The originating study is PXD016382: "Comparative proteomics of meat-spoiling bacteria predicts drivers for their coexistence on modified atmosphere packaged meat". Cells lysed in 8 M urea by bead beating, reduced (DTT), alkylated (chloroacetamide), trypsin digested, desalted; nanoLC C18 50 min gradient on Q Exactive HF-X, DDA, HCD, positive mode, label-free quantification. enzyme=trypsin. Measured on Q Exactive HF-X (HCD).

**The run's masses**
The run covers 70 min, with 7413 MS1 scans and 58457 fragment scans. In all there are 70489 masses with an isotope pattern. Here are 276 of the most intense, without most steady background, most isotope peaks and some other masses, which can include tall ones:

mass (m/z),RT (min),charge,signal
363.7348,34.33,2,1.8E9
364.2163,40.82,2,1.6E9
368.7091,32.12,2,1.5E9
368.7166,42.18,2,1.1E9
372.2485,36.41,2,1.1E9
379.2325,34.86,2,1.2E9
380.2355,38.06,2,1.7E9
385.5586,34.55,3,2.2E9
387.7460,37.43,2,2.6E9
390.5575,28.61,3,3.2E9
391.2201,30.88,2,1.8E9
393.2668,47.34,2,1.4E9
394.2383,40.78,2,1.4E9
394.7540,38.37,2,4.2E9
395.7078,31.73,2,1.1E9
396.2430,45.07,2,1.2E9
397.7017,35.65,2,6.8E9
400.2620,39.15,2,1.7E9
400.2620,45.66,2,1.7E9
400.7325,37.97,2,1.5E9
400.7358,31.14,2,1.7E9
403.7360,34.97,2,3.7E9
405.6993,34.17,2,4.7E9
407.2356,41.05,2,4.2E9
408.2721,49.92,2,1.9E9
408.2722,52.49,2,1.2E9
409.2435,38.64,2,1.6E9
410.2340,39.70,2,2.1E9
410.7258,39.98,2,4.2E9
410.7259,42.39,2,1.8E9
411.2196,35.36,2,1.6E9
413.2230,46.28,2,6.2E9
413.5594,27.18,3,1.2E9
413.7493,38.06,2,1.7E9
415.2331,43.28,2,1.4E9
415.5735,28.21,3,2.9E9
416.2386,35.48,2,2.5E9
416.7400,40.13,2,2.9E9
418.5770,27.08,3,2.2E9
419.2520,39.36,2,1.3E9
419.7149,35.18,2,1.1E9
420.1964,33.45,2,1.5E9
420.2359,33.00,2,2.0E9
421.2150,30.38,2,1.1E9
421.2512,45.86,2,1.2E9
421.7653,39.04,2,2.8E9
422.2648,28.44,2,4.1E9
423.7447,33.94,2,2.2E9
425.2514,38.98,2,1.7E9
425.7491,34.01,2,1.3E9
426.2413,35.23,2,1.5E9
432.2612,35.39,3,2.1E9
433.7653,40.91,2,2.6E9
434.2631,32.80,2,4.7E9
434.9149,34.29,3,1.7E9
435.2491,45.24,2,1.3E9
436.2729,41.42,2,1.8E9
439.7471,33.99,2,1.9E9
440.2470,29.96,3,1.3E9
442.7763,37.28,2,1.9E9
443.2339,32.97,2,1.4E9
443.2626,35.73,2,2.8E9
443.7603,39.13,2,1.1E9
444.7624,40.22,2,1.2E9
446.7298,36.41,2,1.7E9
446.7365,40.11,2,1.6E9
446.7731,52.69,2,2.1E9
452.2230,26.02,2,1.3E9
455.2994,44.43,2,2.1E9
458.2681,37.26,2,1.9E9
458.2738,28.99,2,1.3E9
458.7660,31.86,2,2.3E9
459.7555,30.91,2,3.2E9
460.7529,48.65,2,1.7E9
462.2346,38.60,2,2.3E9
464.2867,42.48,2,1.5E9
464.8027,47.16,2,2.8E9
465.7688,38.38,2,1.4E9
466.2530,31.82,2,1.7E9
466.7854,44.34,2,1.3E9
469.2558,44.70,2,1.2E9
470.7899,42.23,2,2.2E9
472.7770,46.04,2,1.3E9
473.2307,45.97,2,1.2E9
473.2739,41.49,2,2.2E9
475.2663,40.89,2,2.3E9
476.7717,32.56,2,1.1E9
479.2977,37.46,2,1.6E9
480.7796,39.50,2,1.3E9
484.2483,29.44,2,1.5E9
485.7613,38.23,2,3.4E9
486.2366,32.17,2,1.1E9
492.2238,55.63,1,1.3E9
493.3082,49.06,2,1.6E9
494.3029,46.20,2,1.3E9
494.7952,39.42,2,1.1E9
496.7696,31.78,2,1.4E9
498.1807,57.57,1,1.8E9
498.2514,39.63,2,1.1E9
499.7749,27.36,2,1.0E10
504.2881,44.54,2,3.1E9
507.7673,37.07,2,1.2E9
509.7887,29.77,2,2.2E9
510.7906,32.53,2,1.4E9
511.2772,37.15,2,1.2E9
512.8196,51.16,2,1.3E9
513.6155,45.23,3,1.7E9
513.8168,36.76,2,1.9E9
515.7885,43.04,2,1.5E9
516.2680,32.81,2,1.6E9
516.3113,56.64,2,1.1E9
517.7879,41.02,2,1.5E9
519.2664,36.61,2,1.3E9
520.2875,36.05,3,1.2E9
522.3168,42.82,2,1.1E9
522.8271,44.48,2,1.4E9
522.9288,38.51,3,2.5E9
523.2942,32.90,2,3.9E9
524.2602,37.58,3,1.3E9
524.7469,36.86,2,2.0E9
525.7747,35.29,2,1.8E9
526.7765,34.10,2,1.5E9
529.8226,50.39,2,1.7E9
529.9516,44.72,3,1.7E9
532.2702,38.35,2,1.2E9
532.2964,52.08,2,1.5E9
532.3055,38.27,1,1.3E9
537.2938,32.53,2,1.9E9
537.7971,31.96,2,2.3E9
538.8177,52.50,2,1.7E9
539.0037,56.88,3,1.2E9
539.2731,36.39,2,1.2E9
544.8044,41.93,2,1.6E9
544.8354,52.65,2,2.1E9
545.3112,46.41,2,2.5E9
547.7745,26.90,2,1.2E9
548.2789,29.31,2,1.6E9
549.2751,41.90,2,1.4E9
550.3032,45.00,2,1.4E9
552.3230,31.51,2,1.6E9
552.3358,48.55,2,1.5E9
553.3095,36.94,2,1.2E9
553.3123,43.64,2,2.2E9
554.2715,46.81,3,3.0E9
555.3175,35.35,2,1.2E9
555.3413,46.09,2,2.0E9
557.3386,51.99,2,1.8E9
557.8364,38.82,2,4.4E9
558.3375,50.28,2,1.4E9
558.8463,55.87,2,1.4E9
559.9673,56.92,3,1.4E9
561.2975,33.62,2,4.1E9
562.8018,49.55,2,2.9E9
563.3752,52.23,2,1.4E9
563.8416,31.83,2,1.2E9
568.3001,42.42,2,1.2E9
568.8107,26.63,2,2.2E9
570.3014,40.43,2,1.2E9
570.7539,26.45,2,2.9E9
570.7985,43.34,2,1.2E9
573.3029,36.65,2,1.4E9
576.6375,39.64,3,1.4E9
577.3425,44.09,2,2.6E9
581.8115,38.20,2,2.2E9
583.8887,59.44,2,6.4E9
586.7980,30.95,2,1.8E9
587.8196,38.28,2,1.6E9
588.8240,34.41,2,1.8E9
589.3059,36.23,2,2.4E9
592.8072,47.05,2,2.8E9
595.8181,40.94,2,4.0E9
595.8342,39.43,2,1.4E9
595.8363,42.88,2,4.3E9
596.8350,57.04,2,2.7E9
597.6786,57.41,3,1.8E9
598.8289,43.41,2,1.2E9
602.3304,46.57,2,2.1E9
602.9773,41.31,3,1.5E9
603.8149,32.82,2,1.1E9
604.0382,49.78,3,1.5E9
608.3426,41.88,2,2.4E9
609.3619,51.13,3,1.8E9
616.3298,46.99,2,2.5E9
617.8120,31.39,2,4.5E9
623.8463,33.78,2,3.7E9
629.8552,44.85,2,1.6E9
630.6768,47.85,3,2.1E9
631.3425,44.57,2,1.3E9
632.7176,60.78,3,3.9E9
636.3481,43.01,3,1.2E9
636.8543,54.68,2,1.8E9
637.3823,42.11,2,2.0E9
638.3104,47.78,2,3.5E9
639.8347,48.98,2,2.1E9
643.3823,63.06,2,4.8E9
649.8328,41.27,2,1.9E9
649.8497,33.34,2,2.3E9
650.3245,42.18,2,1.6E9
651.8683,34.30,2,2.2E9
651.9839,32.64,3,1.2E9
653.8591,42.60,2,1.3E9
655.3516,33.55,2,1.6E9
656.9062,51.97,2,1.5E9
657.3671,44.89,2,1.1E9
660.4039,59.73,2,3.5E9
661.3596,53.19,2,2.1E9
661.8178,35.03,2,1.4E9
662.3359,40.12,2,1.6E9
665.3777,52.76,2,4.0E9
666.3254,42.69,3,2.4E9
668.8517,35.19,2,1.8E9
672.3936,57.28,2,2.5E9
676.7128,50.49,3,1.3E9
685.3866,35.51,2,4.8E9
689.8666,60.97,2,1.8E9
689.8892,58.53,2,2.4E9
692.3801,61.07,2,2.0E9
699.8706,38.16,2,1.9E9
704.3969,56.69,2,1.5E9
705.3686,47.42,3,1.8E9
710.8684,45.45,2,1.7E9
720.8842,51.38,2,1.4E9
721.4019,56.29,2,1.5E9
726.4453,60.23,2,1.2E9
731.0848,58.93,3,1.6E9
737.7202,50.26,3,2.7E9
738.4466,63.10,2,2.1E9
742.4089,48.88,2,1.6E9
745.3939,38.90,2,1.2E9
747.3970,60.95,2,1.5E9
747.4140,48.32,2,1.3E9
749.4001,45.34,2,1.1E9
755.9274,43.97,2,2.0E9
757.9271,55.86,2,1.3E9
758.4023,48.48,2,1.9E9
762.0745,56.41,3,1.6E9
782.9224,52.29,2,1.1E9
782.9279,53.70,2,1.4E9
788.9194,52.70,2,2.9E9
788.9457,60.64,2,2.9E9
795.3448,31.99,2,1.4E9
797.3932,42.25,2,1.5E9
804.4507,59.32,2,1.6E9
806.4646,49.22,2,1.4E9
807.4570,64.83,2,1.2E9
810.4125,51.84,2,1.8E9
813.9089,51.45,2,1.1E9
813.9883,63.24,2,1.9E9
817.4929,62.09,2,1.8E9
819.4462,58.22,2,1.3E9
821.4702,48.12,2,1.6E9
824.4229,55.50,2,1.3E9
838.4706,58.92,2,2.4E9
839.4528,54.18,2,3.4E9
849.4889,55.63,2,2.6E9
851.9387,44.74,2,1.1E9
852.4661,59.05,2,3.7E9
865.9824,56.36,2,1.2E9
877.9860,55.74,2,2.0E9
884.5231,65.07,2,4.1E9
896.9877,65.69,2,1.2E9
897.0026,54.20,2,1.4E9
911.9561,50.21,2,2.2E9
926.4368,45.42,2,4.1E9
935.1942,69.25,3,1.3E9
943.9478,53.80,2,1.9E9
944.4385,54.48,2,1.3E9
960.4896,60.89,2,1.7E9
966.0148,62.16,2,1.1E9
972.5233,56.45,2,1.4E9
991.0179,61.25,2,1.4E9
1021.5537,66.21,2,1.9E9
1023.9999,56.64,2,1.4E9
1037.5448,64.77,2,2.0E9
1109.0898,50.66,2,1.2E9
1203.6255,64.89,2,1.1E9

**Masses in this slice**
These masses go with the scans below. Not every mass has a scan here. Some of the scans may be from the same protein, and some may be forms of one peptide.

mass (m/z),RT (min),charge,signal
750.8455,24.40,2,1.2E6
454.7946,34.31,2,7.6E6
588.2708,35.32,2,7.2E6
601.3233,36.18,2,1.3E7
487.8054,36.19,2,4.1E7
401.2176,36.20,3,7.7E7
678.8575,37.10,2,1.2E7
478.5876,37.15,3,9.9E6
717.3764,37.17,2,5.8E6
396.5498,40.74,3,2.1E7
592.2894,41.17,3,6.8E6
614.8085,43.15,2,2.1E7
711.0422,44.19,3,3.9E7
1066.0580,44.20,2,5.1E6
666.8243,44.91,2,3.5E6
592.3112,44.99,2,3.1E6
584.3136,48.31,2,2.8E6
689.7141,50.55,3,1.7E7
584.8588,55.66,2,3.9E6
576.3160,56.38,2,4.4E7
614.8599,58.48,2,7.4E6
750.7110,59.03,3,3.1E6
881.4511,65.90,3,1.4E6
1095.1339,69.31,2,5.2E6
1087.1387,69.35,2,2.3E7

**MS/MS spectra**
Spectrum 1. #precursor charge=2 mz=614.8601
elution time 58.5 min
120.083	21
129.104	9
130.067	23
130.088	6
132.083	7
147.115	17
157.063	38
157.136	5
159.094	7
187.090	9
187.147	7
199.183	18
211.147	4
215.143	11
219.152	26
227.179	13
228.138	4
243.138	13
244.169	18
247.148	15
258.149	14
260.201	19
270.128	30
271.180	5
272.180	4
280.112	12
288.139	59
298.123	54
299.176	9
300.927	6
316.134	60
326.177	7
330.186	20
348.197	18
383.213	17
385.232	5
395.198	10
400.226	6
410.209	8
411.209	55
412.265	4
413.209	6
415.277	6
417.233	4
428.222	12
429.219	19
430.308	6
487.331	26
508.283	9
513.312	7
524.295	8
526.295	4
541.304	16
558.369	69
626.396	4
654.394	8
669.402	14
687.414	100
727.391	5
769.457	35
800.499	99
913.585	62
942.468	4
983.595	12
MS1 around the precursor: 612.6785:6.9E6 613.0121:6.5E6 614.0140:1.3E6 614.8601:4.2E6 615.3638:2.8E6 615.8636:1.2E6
Suggested sequence: EWLLEAGGIIK - secure
Protein: Inositol monophosphatase (CNY62_02310, A0A1D2K4R8)
Matched peaks:
129.104,y1-H2O
130.088,y1-NH3
147.115,y1
159.094,immonium W
199.183,LL-CO internal
215.143,LE-CO internal
227.179,LL internal
228.138,GGI internal
243.138,LE internal
244.169,y5++
260.201,y2
288.139,a2
298.123,b2-H2O
299.176,AGGI internal
316.134,b2
411.209,b3-H2O
429.219,b3
430.308,y4
487.331,y5
524.295,b4-H2O
558.369,y6
669.402,y7-H2O
687.414,y7
800.499,y8
913.585,y9

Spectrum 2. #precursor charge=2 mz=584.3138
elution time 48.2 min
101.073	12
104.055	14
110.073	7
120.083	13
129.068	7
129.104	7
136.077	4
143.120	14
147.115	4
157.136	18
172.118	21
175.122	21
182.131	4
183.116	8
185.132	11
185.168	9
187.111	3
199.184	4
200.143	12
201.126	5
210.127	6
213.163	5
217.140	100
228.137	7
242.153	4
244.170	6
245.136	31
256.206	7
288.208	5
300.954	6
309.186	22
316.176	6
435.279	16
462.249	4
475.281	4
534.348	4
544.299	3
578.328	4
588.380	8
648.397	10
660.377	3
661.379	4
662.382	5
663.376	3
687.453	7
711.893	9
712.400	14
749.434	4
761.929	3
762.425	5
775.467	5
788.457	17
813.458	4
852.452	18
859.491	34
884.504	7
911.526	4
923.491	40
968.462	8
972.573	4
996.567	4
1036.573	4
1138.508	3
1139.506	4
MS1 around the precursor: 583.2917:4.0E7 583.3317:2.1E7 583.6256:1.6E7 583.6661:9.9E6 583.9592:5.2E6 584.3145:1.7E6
Suggested sequence: MLAGM[Oxidation]NVFIR - secure
Protein: Adenine deaminase (adeC, A0A2X0QK77)
Matched peaks:
101.073,AG-CO internal
104.055,immonium M
120.083,immonium F
129.068,AG internal
157.136,LA-CO internal
175.122,y1
185.132,LA internal
217.140,a2
242.153,LAG internal
245.136,b2
288.208,y2
316.176,b3
435.279,y3
462.249,y8++
534.348,y4
648.397,y5
788.457,y7-CH4SO
852.452,y7
859.491,y8-CH4SO
923.491,y8
972.573,y9-CH4SO
1036.573,y9

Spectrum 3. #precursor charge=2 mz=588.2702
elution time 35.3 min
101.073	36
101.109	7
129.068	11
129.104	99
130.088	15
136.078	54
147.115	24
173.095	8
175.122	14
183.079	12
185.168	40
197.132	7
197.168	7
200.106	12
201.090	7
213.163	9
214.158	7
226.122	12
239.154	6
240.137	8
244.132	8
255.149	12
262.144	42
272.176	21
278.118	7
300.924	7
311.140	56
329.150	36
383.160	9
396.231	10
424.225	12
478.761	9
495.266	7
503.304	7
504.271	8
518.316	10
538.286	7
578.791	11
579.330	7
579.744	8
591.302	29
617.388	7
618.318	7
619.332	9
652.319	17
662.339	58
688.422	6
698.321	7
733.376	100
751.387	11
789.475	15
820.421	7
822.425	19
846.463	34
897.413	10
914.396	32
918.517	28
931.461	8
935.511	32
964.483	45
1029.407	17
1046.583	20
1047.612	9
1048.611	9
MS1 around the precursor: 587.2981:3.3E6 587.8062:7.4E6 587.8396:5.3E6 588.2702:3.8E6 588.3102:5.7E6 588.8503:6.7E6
Suggested sequence: RFSFC[Carbamidomethyl]TDDK - probable
Protein: Adenine deaminase (adeC, A0A2X0QK77)
Matched peaks:
101.109,immonium K
129.104,y1-H2O
130.088,y1-NH3
147.115,y1
244.132,y2-H2O
262.144,y2
538.286,b4
698.321,b5
914.396,b7
Further peaks fit a co-eluting peptide: EAQIAASTMPR, 2+, precursor 587.81. Ions: y1 175.122, b2 201.090, y2 272.176, b3 329.150, y4 504.271, y5 591.302, y6 662.339, y7 733.376, y8 846.463

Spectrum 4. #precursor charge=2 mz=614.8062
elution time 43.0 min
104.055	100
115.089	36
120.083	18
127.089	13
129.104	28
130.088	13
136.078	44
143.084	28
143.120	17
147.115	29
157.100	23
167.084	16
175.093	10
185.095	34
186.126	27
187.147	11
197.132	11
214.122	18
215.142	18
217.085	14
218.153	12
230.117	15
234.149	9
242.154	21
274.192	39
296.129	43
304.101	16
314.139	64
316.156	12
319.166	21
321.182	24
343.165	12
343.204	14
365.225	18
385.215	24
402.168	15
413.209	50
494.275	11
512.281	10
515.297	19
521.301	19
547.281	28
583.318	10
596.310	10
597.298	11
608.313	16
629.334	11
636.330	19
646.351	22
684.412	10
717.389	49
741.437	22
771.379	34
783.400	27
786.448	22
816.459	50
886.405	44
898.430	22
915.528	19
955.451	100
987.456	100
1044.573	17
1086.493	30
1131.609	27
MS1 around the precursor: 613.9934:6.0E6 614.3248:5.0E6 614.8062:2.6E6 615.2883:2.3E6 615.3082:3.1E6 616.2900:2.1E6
Suggested sequence: AGITDYNEFAK - secure
Protein: Putative transaldolase (BTBSAS_120033, A0A2X0QHE5)
Matched peaks:
120.083,immonium F
129.104,y1-H2O
130.088,y1-NH3
136.078,immonium Y
147.115,y1
218.153,y2
242.154,b3
343.204,b4
365.225,y3
608.313,y5
771.379,y6
886.405,y7
987.456,y8

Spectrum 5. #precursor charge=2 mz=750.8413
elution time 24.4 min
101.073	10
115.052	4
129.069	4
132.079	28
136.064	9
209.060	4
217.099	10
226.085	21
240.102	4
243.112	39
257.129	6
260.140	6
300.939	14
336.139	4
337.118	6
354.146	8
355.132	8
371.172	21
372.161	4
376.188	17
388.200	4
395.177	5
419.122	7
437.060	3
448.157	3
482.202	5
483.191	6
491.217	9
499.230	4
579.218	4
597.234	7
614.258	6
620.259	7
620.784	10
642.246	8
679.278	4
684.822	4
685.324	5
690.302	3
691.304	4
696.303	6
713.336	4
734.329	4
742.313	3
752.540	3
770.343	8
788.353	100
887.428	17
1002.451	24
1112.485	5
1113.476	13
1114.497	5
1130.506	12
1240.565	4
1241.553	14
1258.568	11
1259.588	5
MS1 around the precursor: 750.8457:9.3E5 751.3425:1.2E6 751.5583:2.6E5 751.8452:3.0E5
Suggested sequence: NQQQDVPAEDGGDK - secure
Protein: Replication initiation control protein YabA (dnaH, A0A1D2L6U8)
Matched peaks:
101.073,immonium Q
115.052,GG internal
226.085,b2-NH3
243.112,b2
257.129,QQ internal
354.146,b3-NH3
371.172,b3
376.188,y4
482.202,b4-NH3
491.217,y5
499.230,b4
597.234,b5-NH3
614.258,b5
620.259,y6
620.784,y12-H2O++
684.822,y13-H2O++
685.324,y13-H2O++ 13C
691.304,y7
696.303,b6-NH3
713.336,b6
770.343,y8-H2O
788.353,y8
887.428,y9
1002.451,y10
1112.485,y11-H2O
1113.476,y11-NH3
1130.506,y11
1240.565,y12-H2O
1241.553,y12-NH3
1258.568,y12

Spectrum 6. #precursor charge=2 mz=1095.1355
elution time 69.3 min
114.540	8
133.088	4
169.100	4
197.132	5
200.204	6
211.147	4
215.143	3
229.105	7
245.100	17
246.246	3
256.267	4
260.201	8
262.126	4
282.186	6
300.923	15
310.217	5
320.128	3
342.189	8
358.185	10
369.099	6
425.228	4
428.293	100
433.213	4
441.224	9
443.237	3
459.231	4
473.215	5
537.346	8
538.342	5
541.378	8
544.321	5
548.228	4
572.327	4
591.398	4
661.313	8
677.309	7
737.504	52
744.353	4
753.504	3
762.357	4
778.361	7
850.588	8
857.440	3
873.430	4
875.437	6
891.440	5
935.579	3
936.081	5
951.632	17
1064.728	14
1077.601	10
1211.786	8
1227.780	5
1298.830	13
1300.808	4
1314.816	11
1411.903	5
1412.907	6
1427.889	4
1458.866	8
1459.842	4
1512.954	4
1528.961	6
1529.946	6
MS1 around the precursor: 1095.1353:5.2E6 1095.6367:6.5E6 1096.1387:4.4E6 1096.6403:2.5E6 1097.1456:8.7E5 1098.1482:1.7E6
Suggested sequence: GFDPM[Oxidation]LTLSFLTLPVIPALK - secure
Protein: Adenine deaminase (adeC, A0A2X0QK77)
Matched peaks:
169.100,PA internal
197.132,PV internal
211.147,LP internal
215.143,LT internal
245.100,PM[Oxidation] internal
260.201,y2
282.186,IPA internal
310.217,LPV internal
320.128,b3
358.185,PM[Oxidation]L internal
428.293,y4
459.231,PM[Oxidation]LT internal
473.215,DPM[Oxidation]L internal
541.378,y5
591.398,PVIPAL internal
677.309,b6
737.504,y7
778.361,b7
850.588,y8
873.430,b8-H2O
891.440,b8
935.579,y17++
936.081,y17++ 13C
951.632,y9
1064.728,y10
1211.786,y11
1298.830,y12
1411.903,y13
1412.907,y13 13C
1512.954,y14

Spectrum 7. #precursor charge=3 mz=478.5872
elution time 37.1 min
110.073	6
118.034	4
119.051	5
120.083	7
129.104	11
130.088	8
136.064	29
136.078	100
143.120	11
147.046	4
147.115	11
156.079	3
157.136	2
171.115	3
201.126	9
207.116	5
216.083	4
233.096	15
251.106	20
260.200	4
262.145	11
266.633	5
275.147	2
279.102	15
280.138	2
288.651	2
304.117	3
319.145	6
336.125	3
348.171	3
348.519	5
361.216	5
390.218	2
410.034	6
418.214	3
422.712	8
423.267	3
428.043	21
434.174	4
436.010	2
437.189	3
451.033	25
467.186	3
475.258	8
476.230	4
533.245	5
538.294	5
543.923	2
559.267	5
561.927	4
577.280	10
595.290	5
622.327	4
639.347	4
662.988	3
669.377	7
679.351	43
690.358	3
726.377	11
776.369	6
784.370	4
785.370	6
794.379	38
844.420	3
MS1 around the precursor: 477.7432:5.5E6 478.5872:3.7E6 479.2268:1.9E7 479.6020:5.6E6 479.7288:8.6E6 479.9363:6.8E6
Suggested sequence: EVHQTLSTDYIK - secure
Protein: Inositol monophosphatase (CNY62_02310, A0A1D2K4R8)
Matched peaks:
110.073,immonium H
129.104,y1-H2O
130.088,y1-NH3
136.078,immonium Y
147.115,y1
201.126,a2
260.200,y2
304.117,STD internal
348.171,b3-H2O
423.267,y3
467.186,STDY internal
476.230,b4-H2O
538.294,y4
577.280,b5-H2O
595.290,b5
639.347,y5
726.377,y6
Further peaks fit a co-eluting peptide: YDGFNVDK, 2+, precursor 479.23. Ions: y2 262.145, b2 279.102, b3 336.125, y3 361.216, y4 475.258, y5 622.327, y6 679.351, y7 794.379

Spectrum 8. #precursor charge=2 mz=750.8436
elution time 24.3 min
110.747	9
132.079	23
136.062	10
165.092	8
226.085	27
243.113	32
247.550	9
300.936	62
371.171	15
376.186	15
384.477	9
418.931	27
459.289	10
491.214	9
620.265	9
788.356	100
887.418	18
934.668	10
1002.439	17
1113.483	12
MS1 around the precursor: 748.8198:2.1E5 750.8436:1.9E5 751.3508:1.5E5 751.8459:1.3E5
Same precursor as scan 5 and at about the same time. Shared peaks include that scan's b2, b3, y4, y5, y6, y8, y9 and y10.
Suggested sequence: NQQQDVPAEDGGDK - secure
Protein: Replication initiation control protein YabA (dnaH, A0A1D2L6U8)
Matched peaks:
226.085,b2-NH3
243.113,b2
371.171,b3
376.186,y4
491.214,y5
620.265,y6
788.356,y8
887.418,y9
1002.439,y10
1113.483,y11-NH3

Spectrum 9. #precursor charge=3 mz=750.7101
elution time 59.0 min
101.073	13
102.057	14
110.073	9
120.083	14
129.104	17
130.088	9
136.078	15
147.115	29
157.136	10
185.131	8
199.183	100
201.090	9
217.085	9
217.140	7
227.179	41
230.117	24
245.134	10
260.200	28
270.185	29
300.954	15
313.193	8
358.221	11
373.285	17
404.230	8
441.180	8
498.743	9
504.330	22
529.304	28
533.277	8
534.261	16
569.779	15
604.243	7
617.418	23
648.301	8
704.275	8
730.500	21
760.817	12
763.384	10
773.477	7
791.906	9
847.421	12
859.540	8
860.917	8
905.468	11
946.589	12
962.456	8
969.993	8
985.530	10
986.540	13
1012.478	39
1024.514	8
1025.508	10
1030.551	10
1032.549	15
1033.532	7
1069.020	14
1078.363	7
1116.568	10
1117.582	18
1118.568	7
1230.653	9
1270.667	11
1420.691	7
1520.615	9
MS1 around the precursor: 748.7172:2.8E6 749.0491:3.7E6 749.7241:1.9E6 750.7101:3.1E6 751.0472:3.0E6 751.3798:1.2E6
Suggested sequence: ILTSDHYDDEDSELLMILK - secure
Protein: Transcription antiterminator BglG (licT, A0A1D2KEQ0)
Matched peaks:
102.057,immonium E
110.073,immonium H
129.104,y1-H2O
130.088,y1-NH3
136.078,immonium Y
147.115,y1
199.183,a2
217.085,SE internal
217.140,LM-CO internal
227.179,b2
245.134,LM internal
260.200,y2
358.221,LLM internal
373.285,y3
441.180,TSDH internal
504.330,y4
617.418,y5
730.500,y6
760.817,b13++
859.540,y7
860.917,y14++
946.589,y8
1012.478,y17++
1069.020,y18++
1420.691,y12
1520.615,b13

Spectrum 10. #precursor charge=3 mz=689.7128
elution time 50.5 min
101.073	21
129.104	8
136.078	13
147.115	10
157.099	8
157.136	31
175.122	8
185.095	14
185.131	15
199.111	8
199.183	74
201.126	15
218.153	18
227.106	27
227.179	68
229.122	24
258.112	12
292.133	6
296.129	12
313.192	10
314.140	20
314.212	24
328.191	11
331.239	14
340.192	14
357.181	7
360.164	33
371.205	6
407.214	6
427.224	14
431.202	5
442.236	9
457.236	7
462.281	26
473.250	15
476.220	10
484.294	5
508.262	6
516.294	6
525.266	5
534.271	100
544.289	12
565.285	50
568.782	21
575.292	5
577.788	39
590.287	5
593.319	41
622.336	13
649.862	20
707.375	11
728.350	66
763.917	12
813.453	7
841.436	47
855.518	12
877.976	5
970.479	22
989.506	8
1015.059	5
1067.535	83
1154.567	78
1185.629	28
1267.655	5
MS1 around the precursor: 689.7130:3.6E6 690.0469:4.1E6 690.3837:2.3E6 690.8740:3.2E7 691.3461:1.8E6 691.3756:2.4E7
Suggested sequence: ALQEVLDIPVSHETSSTIK - secure
Protein: Thiol reductant ABC exporter subunit CydD (cydD, A0A1D2KGK7)
Matched peaks:
101.073,immonium Q
129.104,y1-H2O
147.115,y1
157.136,a2
185.131,b2
313.192,b3
442.236,b4
593.319,y11++
649.862,y12++
707.375,y13++
763.917,y14++
813.453,y15++
877.976,y16++
989.506,y9
1185.629,y11

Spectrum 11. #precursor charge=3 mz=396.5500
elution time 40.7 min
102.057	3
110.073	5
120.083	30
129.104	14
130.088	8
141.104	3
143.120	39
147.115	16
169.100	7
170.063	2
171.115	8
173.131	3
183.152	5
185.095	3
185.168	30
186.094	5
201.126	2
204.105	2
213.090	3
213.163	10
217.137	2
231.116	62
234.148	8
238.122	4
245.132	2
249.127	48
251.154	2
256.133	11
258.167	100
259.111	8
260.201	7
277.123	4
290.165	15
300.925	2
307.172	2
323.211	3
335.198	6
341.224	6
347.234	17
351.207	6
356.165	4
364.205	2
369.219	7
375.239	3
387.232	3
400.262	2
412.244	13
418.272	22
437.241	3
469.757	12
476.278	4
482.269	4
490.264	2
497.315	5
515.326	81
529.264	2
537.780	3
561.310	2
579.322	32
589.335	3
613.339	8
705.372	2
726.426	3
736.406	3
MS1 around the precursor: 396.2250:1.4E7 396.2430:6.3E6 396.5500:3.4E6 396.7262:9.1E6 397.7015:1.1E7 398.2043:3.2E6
Suggested sequence: LSNHFVDSLR - probable
Protein: Thiol reductant ABC exporter subunit CydD (cydD, A0A1D2KGK7)
Matched peaks:
110.073,immonium H
120.083,immonium F
173.131,a2
201.126,b2
375.239,y3
437.241,y7++
490.264,y4
529.264,y9-NH3++
537.780,y9++
589.335,y5
736.406,y6

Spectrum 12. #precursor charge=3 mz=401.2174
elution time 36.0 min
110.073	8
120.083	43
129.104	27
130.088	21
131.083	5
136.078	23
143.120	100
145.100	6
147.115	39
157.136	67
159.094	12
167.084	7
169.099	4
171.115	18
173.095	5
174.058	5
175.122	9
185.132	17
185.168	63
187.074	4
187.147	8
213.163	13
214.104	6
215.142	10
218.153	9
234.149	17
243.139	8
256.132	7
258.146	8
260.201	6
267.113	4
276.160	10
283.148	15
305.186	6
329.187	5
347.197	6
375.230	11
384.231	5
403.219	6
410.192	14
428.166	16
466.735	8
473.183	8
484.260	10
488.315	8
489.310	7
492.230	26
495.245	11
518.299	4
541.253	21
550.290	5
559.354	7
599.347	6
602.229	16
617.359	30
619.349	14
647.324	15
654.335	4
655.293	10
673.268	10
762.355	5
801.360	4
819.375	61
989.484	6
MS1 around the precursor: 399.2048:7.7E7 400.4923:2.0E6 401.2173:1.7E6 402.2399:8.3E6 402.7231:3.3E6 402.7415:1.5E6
Suggested sequence: IVGIGDYHEAK - secure
Protein: Adenine deaminase (adeC, A0A2X0QK77)
Matched peaks:
110.073,immonium H
129.104,y1-H2O
130.088,y1-NH3
136.078,immonium Y
147.115,y1
185.168,a2
213.163,b2
218.153,y2
329.187,y3-H2O
347.197,y3
410.192,y7++
466.735,y8++
473.183,GDYH internal
484.260,y4
495.245,y9++
647.324,y5
762.355,y6
801.360,y7-H2O
819.375,y7
989.484,y9

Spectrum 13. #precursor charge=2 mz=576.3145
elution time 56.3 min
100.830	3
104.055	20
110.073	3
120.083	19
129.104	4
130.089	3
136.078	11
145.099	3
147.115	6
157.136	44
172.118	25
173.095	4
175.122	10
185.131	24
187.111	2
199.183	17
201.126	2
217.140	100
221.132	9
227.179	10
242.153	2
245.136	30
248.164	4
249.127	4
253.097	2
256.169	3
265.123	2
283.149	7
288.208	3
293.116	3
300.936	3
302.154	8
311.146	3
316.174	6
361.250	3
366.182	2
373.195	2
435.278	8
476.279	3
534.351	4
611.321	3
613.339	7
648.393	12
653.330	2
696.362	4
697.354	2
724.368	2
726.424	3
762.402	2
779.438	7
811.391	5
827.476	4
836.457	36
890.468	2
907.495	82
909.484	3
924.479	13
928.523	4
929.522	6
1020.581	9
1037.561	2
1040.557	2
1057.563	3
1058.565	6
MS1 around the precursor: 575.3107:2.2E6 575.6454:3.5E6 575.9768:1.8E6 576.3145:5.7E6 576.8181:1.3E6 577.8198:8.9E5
Relative to scan 2, this peptide measures about 16.00 Da lighter. Recurring here: that scan's b2, b3, y1, y2, y3, y4 and y5. Moved by the same mass: that scan's y7 to 836.457, y8 to 907.495, y9 to 1020.581.
Suggested sequence: MLAGMNVFIR - secure
Protein: Adenine deaminase (adeC, A0A2X0QK77)
Matched peaks:
104.055,immonium M
120.083,immonium F
175.122,y1
217.140,a2
242.153,LAG internal
245.136,b2
288.208,y2
316.174,b3
373.195,b4
435.278,y3
534.351,y4
648.393,y5
762.402,y6-NH3
779.438,y6
836.457,y7
890.468,y8-NH3
907.495,y8
1020.581,y9
Further peaks fit a co-eluting peptide: ALATFYETTIHDLTK, 3+, precursor 575.31. Ions: y1 147.115, b2 185.131, y2 248.164, b3 256.169, y3 361.250, y4 476.279, y5 613.339, y6 726.424, y7 827.476, y8 928.523, y9 1057.563

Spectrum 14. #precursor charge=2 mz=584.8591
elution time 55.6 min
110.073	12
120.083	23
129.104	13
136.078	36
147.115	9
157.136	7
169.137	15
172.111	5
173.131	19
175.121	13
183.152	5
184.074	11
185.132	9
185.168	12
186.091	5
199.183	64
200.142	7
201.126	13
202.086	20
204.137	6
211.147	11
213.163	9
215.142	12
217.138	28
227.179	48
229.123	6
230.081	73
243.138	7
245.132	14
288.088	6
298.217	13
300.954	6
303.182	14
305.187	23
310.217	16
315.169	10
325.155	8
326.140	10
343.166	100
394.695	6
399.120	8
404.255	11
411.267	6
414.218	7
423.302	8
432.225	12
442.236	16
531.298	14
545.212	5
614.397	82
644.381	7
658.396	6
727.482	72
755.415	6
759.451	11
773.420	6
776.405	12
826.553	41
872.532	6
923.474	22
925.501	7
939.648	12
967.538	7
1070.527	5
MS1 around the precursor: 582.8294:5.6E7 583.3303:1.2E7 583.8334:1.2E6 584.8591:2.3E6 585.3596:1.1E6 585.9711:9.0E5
Suggested sequence: NDLVLPLVTGK - secure
Protein: Adenine deaminase (adeC, A0A2X0QK77)
Matched peaks:
129.104,y1-H2O
147.115,y1
173.131,VT-CO internal
183.152,LP-CO internal
185.168,LV-CO internal
201.126,VT internal
202.086,a2
204.137,y2
211.147,LP internal
213.163,LV internal
229.123,DL internal
230.081,b2
305.187,y3
310.217,VLP internal
315.169,a3
325.155,b3-H2O
326.140,b3-NH3
343.166,b3
404.255,y4
411.267,PLVT internal
423.302,LVLP internal
442.236,b4
614.397,y6
727.482,y7
826.553,y8

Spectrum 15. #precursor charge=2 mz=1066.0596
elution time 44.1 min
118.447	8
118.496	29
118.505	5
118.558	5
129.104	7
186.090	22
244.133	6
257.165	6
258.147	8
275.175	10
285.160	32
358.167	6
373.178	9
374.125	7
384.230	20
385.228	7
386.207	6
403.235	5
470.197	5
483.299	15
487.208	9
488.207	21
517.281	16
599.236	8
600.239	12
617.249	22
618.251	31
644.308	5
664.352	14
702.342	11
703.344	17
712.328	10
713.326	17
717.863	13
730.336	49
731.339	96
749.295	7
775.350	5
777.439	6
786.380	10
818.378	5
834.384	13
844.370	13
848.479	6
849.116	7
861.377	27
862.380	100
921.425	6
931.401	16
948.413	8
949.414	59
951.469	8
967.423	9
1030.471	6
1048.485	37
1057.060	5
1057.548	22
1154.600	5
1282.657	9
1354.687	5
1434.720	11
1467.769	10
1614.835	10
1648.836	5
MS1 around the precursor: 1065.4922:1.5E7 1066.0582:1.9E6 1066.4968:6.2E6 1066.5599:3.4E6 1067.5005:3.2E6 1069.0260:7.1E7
Suggested sequence: GQVVVVDGERDEALFNQQK - secure
Protein: Adenine deaminase (adeC, A0A2X0QK77)
Matched peaks:
129.104,y1-H2O
186.090,b2
257.165,a3
258.147,y2-NH3
275.175,y2
285.160,b3
384.230,b4
385.228,y3-H2O
386.207,y3-NH3
403.235,y3
483.299,b5
517.281,y4
664.352,y5
717.863,y12++
777.439,y6
848.479,y7
1057.060,prec-H2O++
1057.548,prec-NH3++
1154.600,b11
1354.687,b13
1434.720,y12
1467.769,b14
1614.835,b15

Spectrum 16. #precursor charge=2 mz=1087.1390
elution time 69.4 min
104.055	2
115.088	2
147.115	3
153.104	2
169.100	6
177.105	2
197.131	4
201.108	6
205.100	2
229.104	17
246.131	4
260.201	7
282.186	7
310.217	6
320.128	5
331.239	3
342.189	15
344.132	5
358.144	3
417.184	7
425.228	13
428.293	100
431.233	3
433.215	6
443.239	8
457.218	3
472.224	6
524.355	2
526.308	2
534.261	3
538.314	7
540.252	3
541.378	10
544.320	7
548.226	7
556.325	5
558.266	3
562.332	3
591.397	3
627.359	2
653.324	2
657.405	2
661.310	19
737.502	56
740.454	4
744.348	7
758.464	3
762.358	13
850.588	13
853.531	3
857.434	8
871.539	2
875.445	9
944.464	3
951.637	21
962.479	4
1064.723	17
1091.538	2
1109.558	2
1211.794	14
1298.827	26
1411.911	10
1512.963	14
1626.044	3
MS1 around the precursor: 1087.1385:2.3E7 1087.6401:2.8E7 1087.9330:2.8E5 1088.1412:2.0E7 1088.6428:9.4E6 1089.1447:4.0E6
Relative to scan 6, the neutral mass is about 15.99 Da lighter. Shared peaks include that scan's y7, y8, y9, y10, y11, y12, y13 and y14. Shifted by that mass: scan 6's b6 to 661.310, b7 to 762.358, b8 to 875.445.
Suggested sequence: GFDPMLTLSFLTLPVIPALK - secure
Protein: Adenine deaminase (adeC, A0A2X0QK77)
Matched peaks:
104.055,immonium M
147.115,y1
169.100,PA internal
177.105,a2
197.131,PV internal
201.108,PM-CO internal
205.100,b2
229.104,PM internal
260.201,y2
282.186,IPA internal
310.217,LPV internal
320.128,b3
331.239,y3
342.189,PML internal
344.132,DPM internal
417.184,b4
428.293,y4
443.239,PMLT internal
457.218,DPML internal
524.355,y5-NH3
541.378,y5
548.226,b5
556.325,PMLTL internal
591.397,PVIPAL internal
661.310,b6
737.502,y7
744.348,b7-H2O
762.358,b7
850.588,y8
857.434,b8-H2O
875.445,b8
944.464,b9-H2O
951.637,y9
962.479,b9
1064.723,y10
1091.538,b10-H2O
1109.558,b10
1211.794,y11
1298.827,y12
1411.911,y13
1512.963,y14
1626.044,y15

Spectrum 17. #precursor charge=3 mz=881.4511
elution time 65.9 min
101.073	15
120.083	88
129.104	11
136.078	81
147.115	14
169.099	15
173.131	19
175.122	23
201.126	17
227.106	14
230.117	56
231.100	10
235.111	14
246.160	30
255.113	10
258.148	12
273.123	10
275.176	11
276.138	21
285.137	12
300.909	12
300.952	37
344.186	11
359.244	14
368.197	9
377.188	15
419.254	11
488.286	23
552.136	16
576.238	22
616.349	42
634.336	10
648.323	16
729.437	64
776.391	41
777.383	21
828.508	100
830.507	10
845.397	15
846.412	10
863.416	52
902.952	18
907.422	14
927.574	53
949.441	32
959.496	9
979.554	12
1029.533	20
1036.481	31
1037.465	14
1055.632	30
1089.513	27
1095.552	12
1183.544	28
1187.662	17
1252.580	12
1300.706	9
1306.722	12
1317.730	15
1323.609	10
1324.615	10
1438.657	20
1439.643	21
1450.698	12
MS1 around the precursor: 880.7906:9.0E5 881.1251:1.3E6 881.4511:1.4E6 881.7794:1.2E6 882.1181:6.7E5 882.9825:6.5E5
Suggested sequence: TVIGLAEVMDYPAVFSGEEDMIQK - probable
Protein: Adenine deaminase (adeC, A0A2X0QK77)
Matched peaks:
101.073,immonium Q
120.083,immonium F
129.104,y1-H2O
136.078,immonium Y
147.115,y1
173.131,a2
201.126,b2
258.148,y2-NH3
275.176,y2
634.336,y5
949.441,y8
1029.533,b10
1036.481,y9
1183.544,y10
1450.698,y13

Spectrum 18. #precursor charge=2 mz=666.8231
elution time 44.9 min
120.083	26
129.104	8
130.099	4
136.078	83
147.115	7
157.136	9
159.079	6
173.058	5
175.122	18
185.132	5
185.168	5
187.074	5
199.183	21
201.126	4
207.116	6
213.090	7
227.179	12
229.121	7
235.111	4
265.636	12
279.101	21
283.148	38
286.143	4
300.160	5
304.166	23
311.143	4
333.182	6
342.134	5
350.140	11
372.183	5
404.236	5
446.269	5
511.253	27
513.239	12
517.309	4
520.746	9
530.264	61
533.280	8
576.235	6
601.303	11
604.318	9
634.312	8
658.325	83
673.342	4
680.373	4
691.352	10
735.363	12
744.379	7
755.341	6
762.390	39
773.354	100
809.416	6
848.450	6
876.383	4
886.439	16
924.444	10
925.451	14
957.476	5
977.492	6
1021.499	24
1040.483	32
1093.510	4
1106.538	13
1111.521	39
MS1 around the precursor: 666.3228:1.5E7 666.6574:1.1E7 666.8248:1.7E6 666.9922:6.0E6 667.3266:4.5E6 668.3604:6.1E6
Suggested sequence: FYPDEYAIGEK at M+1 - probable
Protein: Transcription antiterminator BglG (licT, A0A1D2KEQ0)
Matched peaks:
120.083,immonium F
129.104,y1-H2O
136.078,immonium Y
147.115,y1
283.148,a2
300.160,IGE internal
311.143,b2
333.182,y3
342.134,PDE internal
446.269,y4
511.253,y9++
517.309,y5
576.235,PDEYA internal
680.373,y6
809.416,y7
924.444,y8
925.451,y8 13C
1021.499,y9

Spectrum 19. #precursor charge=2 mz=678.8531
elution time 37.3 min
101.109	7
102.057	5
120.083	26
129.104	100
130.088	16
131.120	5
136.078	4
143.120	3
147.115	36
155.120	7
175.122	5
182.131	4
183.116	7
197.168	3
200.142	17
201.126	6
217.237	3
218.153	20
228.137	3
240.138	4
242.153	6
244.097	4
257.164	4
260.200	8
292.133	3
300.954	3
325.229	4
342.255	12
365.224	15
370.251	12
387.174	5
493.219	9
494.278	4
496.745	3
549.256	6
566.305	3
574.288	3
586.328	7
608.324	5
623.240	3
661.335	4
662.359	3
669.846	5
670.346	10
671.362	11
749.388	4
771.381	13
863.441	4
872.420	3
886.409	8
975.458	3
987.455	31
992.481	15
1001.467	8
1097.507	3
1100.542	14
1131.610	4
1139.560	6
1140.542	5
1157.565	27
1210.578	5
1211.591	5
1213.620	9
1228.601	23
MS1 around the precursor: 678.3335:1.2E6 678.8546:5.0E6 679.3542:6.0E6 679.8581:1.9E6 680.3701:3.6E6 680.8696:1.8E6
Compared with scan 4, the neutral mass is about 128.09 Da heavier. The peaks in common include that scan's y1, y2, y3, y6, y7 and y8. Moved by the same mass: that scan's b3 to 370.251 (b4 here).
Suggested sequence: KAGITDYNEFAK - secure
Protein: Putative transaldolase (BTBSAS_120033, A0A2X0QHE5)
Matched peaks:
101.109,a1
102.057,immonium E
120.083,immonium F
129.104,y1-H2O
130.088,y1-NH3
136.078,immonium Y
147.115,y1
182.131,b2-H2O
183.116,b2-NH3
200.142,b2
201.126,y2-NH3
218.153,y2
240.138,b3-NH3
242.153,AGI internal
244.097,NE internal
257.164,b3
342.255,a4
365.224,y3
370.251,b4
496.745,b9++
586.328,b6
669.846,prec-H2O++
670.346,prec-NH3++
749.388,b7
771.381,y6
863.441,b8
886.409,y7
975.458,b9-NH3
987.455,y8
992.481,b9
1100.542,y9
1139.560,b10
1140.542,y10-NH3
1157.565,y10
1228.601,y11

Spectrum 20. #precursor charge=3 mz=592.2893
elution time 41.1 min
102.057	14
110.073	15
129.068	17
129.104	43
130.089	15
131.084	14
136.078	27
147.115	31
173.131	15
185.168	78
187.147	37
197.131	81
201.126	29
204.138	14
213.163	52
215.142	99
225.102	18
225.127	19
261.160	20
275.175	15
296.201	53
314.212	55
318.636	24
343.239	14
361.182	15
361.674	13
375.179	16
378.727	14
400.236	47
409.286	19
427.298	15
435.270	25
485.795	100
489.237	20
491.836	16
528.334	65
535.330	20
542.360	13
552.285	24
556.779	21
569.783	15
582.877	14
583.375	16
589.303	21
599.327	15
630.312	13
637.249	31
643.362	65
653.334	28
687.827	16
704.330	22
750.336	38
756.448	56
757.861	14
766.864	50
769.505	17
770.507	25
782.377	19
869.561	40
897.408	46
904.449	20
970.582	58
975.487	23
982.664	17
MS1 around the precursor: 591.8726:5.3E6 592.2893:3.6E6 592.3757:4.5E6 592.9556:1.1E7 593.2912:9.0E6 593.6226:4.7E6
Suggested sequence: EIGTDFHASLDGQEAGK - secure
Protein: Thiol reductant ABC exporter subunit CydD (cydD, A0A1D2KGK7)
Matched peaks:
102.057,a1
110.073,immonium H
129.104,y1-H2O
130.089,y1-NH3
147.115,y1
204.138,y2
215.142,a2
225.127,b2-H2O
275.175,y3
556.779,y11++
589.303,y6
630.312,y12++
687.827,y13++
704.330,y7
757.861,y15-H2O++
766.864,y15++
904.449,y9
975.487,y10
Further peaks fit a co-eluting peptide: QLDHC[Carbamidomethyl]LLDETYQNK, 3+, precursor 592.96. Ions: y2 261.160, y4 552.285, y5 653.334, y6 782.377, y7 897.408

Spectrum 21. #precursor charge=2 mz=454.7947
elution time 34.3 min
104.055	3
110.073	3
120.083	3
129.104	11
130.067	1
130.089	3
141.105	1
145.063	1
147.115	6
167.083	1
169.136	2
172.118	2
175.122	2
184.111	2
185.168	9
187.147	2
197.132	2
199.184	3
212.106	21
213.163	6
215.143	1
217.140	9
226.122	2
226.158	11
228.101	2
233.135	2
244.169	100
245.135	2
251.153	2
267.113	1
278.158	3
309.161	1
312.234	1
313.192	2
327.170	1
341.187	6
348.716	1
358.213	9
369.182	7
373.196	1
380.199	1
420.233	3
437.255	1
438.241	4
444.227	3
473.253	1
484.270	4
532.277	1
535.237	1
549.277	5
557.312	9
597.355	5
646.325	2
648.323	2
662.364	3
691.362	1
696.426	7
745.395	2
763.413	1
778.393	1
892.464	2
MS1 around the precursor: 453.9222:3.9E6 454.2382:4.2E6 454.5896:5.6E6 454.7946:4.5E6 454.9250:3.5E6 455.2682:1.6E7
Suggested sequence: LVVLATHR - probable
Protein: Thiol reductant ABC exporter subunit CydD (cydD, A0A1D2KGK7)
Matched peaks:
110.073,immonium H
175.122,y1
185.168,a2
213.163,b2
312.234,b3
348.716,y6++
484.270,y4
597.355,y5
696.426,y6
Further peaks fit a co-eluting peptide: IIDKFVNGEQAK, 3+, precursor 454.59. Ions: y1 147.115, y5 532.277, y6 646.325, y7 745.395, y8 892.464

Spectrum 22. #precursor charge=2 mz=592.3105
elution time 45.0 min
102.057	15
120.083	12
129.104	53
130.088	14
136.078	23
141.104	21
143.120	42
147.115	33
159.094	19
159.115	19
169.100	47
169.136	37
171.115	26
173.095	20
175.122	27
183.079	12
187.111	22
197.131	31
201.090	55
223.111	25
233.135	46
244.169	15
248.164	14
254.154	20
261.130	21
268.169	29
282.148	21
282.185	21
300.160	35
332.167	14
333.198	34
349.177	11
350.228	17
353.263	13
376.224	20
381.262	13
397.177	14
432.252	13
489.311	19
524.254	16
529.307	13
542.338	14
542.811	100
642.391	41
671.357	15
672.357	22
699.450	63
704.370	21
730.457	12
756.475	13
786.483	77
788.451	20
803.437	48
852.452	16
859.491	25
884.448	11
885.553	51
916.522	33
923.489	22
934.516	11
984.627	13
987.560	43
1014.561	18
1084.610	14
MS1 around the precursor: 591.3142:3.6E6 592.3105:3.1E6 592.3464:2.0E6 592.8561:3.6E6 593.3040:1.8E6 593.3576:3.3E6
Compared with scan 2, this peptide measures about 15.99 Da heavier. Shared peaks include that scan's y1, y7 and y8. Shifted by that mass: that scan's b2 to 261.130, b3 to 332.167.
Suggested sequence: M[Oxidation]LAGM[Oxidation]NVFIR - probable
Protein: Adenine deaminase (adeC, A0A2X0QK77)
Matched peaks:
120.083,immonium F
175.122,y1
197.131,b2-CH4SO
233.135,a2
261.130,b2
268.169,b3-CH4SO
332.167,b3
788.451,y7-CH4SO
852.452,y7
859.491,y8-CH4SO
923.489,y8
Further peaks fit a co-eluting peptide: EAVVSPIIGATK, 2+, precursor 592.85. Ions: y1 147.115, b2 201.090, y2 248.164, b3 300.160, y4 376.224, y5 489.311, y7 699.450, y8 786.483, y9 885.553, y10 984.627

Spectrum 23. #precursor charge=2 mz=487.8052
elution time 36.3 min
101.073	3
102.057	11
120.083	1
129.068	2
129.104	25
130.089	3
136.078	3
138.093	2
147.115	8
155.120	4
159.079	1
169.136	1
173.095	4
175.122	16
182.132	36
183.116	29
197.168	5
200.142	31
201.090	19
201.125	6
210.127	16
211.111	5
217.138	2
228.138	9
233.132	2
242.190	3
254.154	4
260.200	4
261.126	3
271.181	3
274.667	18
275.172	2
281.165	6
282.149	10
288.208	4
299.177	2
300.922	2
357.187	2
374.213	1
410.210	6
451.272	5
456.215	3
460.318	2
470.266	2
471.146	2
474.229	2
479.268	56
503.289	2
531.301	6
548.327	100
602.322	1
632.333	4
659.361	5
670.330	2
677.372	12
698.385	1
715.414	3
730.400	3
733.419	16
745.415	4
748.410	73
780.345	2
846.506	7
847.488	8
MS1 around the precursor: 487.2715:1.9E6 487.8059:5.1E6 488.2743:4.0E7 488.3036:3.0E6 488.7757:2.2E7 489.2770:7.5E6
Suggested sequence: KISADSIIK - probable
Protein: Adenine deaminase (adeC, A0A2X0QK77)
Matched peaks:
129.104,y1-H2O
130.089,y1-NH3
147.115,y1
242.190,b2
260.200,y2
460.318,y4
602.322,b6
698.385,b7-NH3
715.414,b7
733.419,y7
846.506,y8

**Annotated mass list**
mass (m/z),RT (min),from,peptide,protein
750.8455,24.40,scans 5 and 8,NQQQDVPAEDGGDK,dnaH
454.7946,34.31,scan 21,LVVLATHR,cydD
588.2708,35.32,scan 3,RFSFC[Carbamidomethyl]TDDK,adeC
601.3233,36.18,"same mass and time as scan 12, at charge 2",IVGIGDYHEAK,adeC
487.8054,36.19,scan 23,KISADSIIK,adeC
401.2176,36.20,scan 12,IVGIGDYHEAK,adeC
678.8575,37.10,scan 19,KAGITDYNEFAK,Putative transaldolase (A0A2X0QHE5)
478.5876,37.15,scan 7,EVHQTLSTDYIK,Inositol monophosphatase (A0A1D2K4R8)
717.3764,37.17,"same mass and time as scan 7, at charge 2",EVHQTLSTDYIK,Inositol monophosphatase (A0A1D2K4R8)
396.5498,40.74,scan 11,LSNHFVDSLR,cydD
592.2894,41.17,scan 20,EIGTDFHASLDGQEAGK,cydD
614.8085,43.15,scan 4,AGITDYNEFAK,Putative transaldolase (A0A2X0QHE5)
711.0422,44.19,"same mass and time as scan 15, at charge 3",GQVVVVDGERDEALFNQQK,adeC
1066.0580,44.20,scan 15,GQVVVVDGERDEALFNQQK,adeC
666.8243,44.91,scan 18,FYPDEYAIGEK at M+1,licT
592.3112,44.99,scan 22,M[Oxidation]LAGM[Oxidation]NVFIR,adeC
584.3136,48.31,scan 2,MLAGM[Oxidation]NVFIR,adeC
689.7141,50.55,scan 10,ALQEVLDIPVSHETSSTIK,cydD
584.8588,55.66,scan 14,NDLVLPLVTGK,adeC
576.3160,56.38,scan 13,MLAGMNVFIR,adeC
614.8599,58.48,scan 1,EWLLEAGGIIK,Inositol monophosphatase (A0A1D2K4R8)
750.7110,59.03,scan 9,ILTSDHYDDEDSELLMILK,licT
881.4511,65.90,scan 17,TVIGLAEVMDYPAVFSGEEDMIQK,adeC
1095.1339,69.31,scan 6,GFDPM[Oxidation]LTLSFLTLPVIPALK,adeC
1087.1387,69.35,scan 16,GFDPMLTLSFLTLPVIPALK,adeC

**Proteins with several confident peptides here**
- Scans 1 and 7: 2 peptides of Inositol monophosphatase (CNY62_02310, A0A1D2K4R8). These scans cover residues 12-22 and 248-259 of its 264 residues.
- Scans 2, 3, 6, 12, 13, 14, 15, 16, 17, 22 and 23: 8 peptides of Adenine deaminase (adeC, A0A2X0QK77). These scans cover residues 18-26, 50-60, 166-189, 236-245, 267-275, 349-367, 382-392 and 540-559 of its 580 residues.
- Scans 4 and 19: 2 peptides of Putative transaldolase (BTBSAS_120033, A0A2X0QHE5). These scans cover residues 38-49 of its 235 residues.
- Scans 9 and 18: 2 peptides of Transcription antiterminator BglG (licT, A0A1D2KEQ0). These scans cover residues 125-135 and 215-233 of its 277 residues.
- Scans 10, 11, 20 and 21: 4 peptides of Thiol reductant ABC exporter subunit CydD (cydD, A0A1D2KGK7). These scans cover residues 191-200, 288-323 and 519-526 of its 570 residues.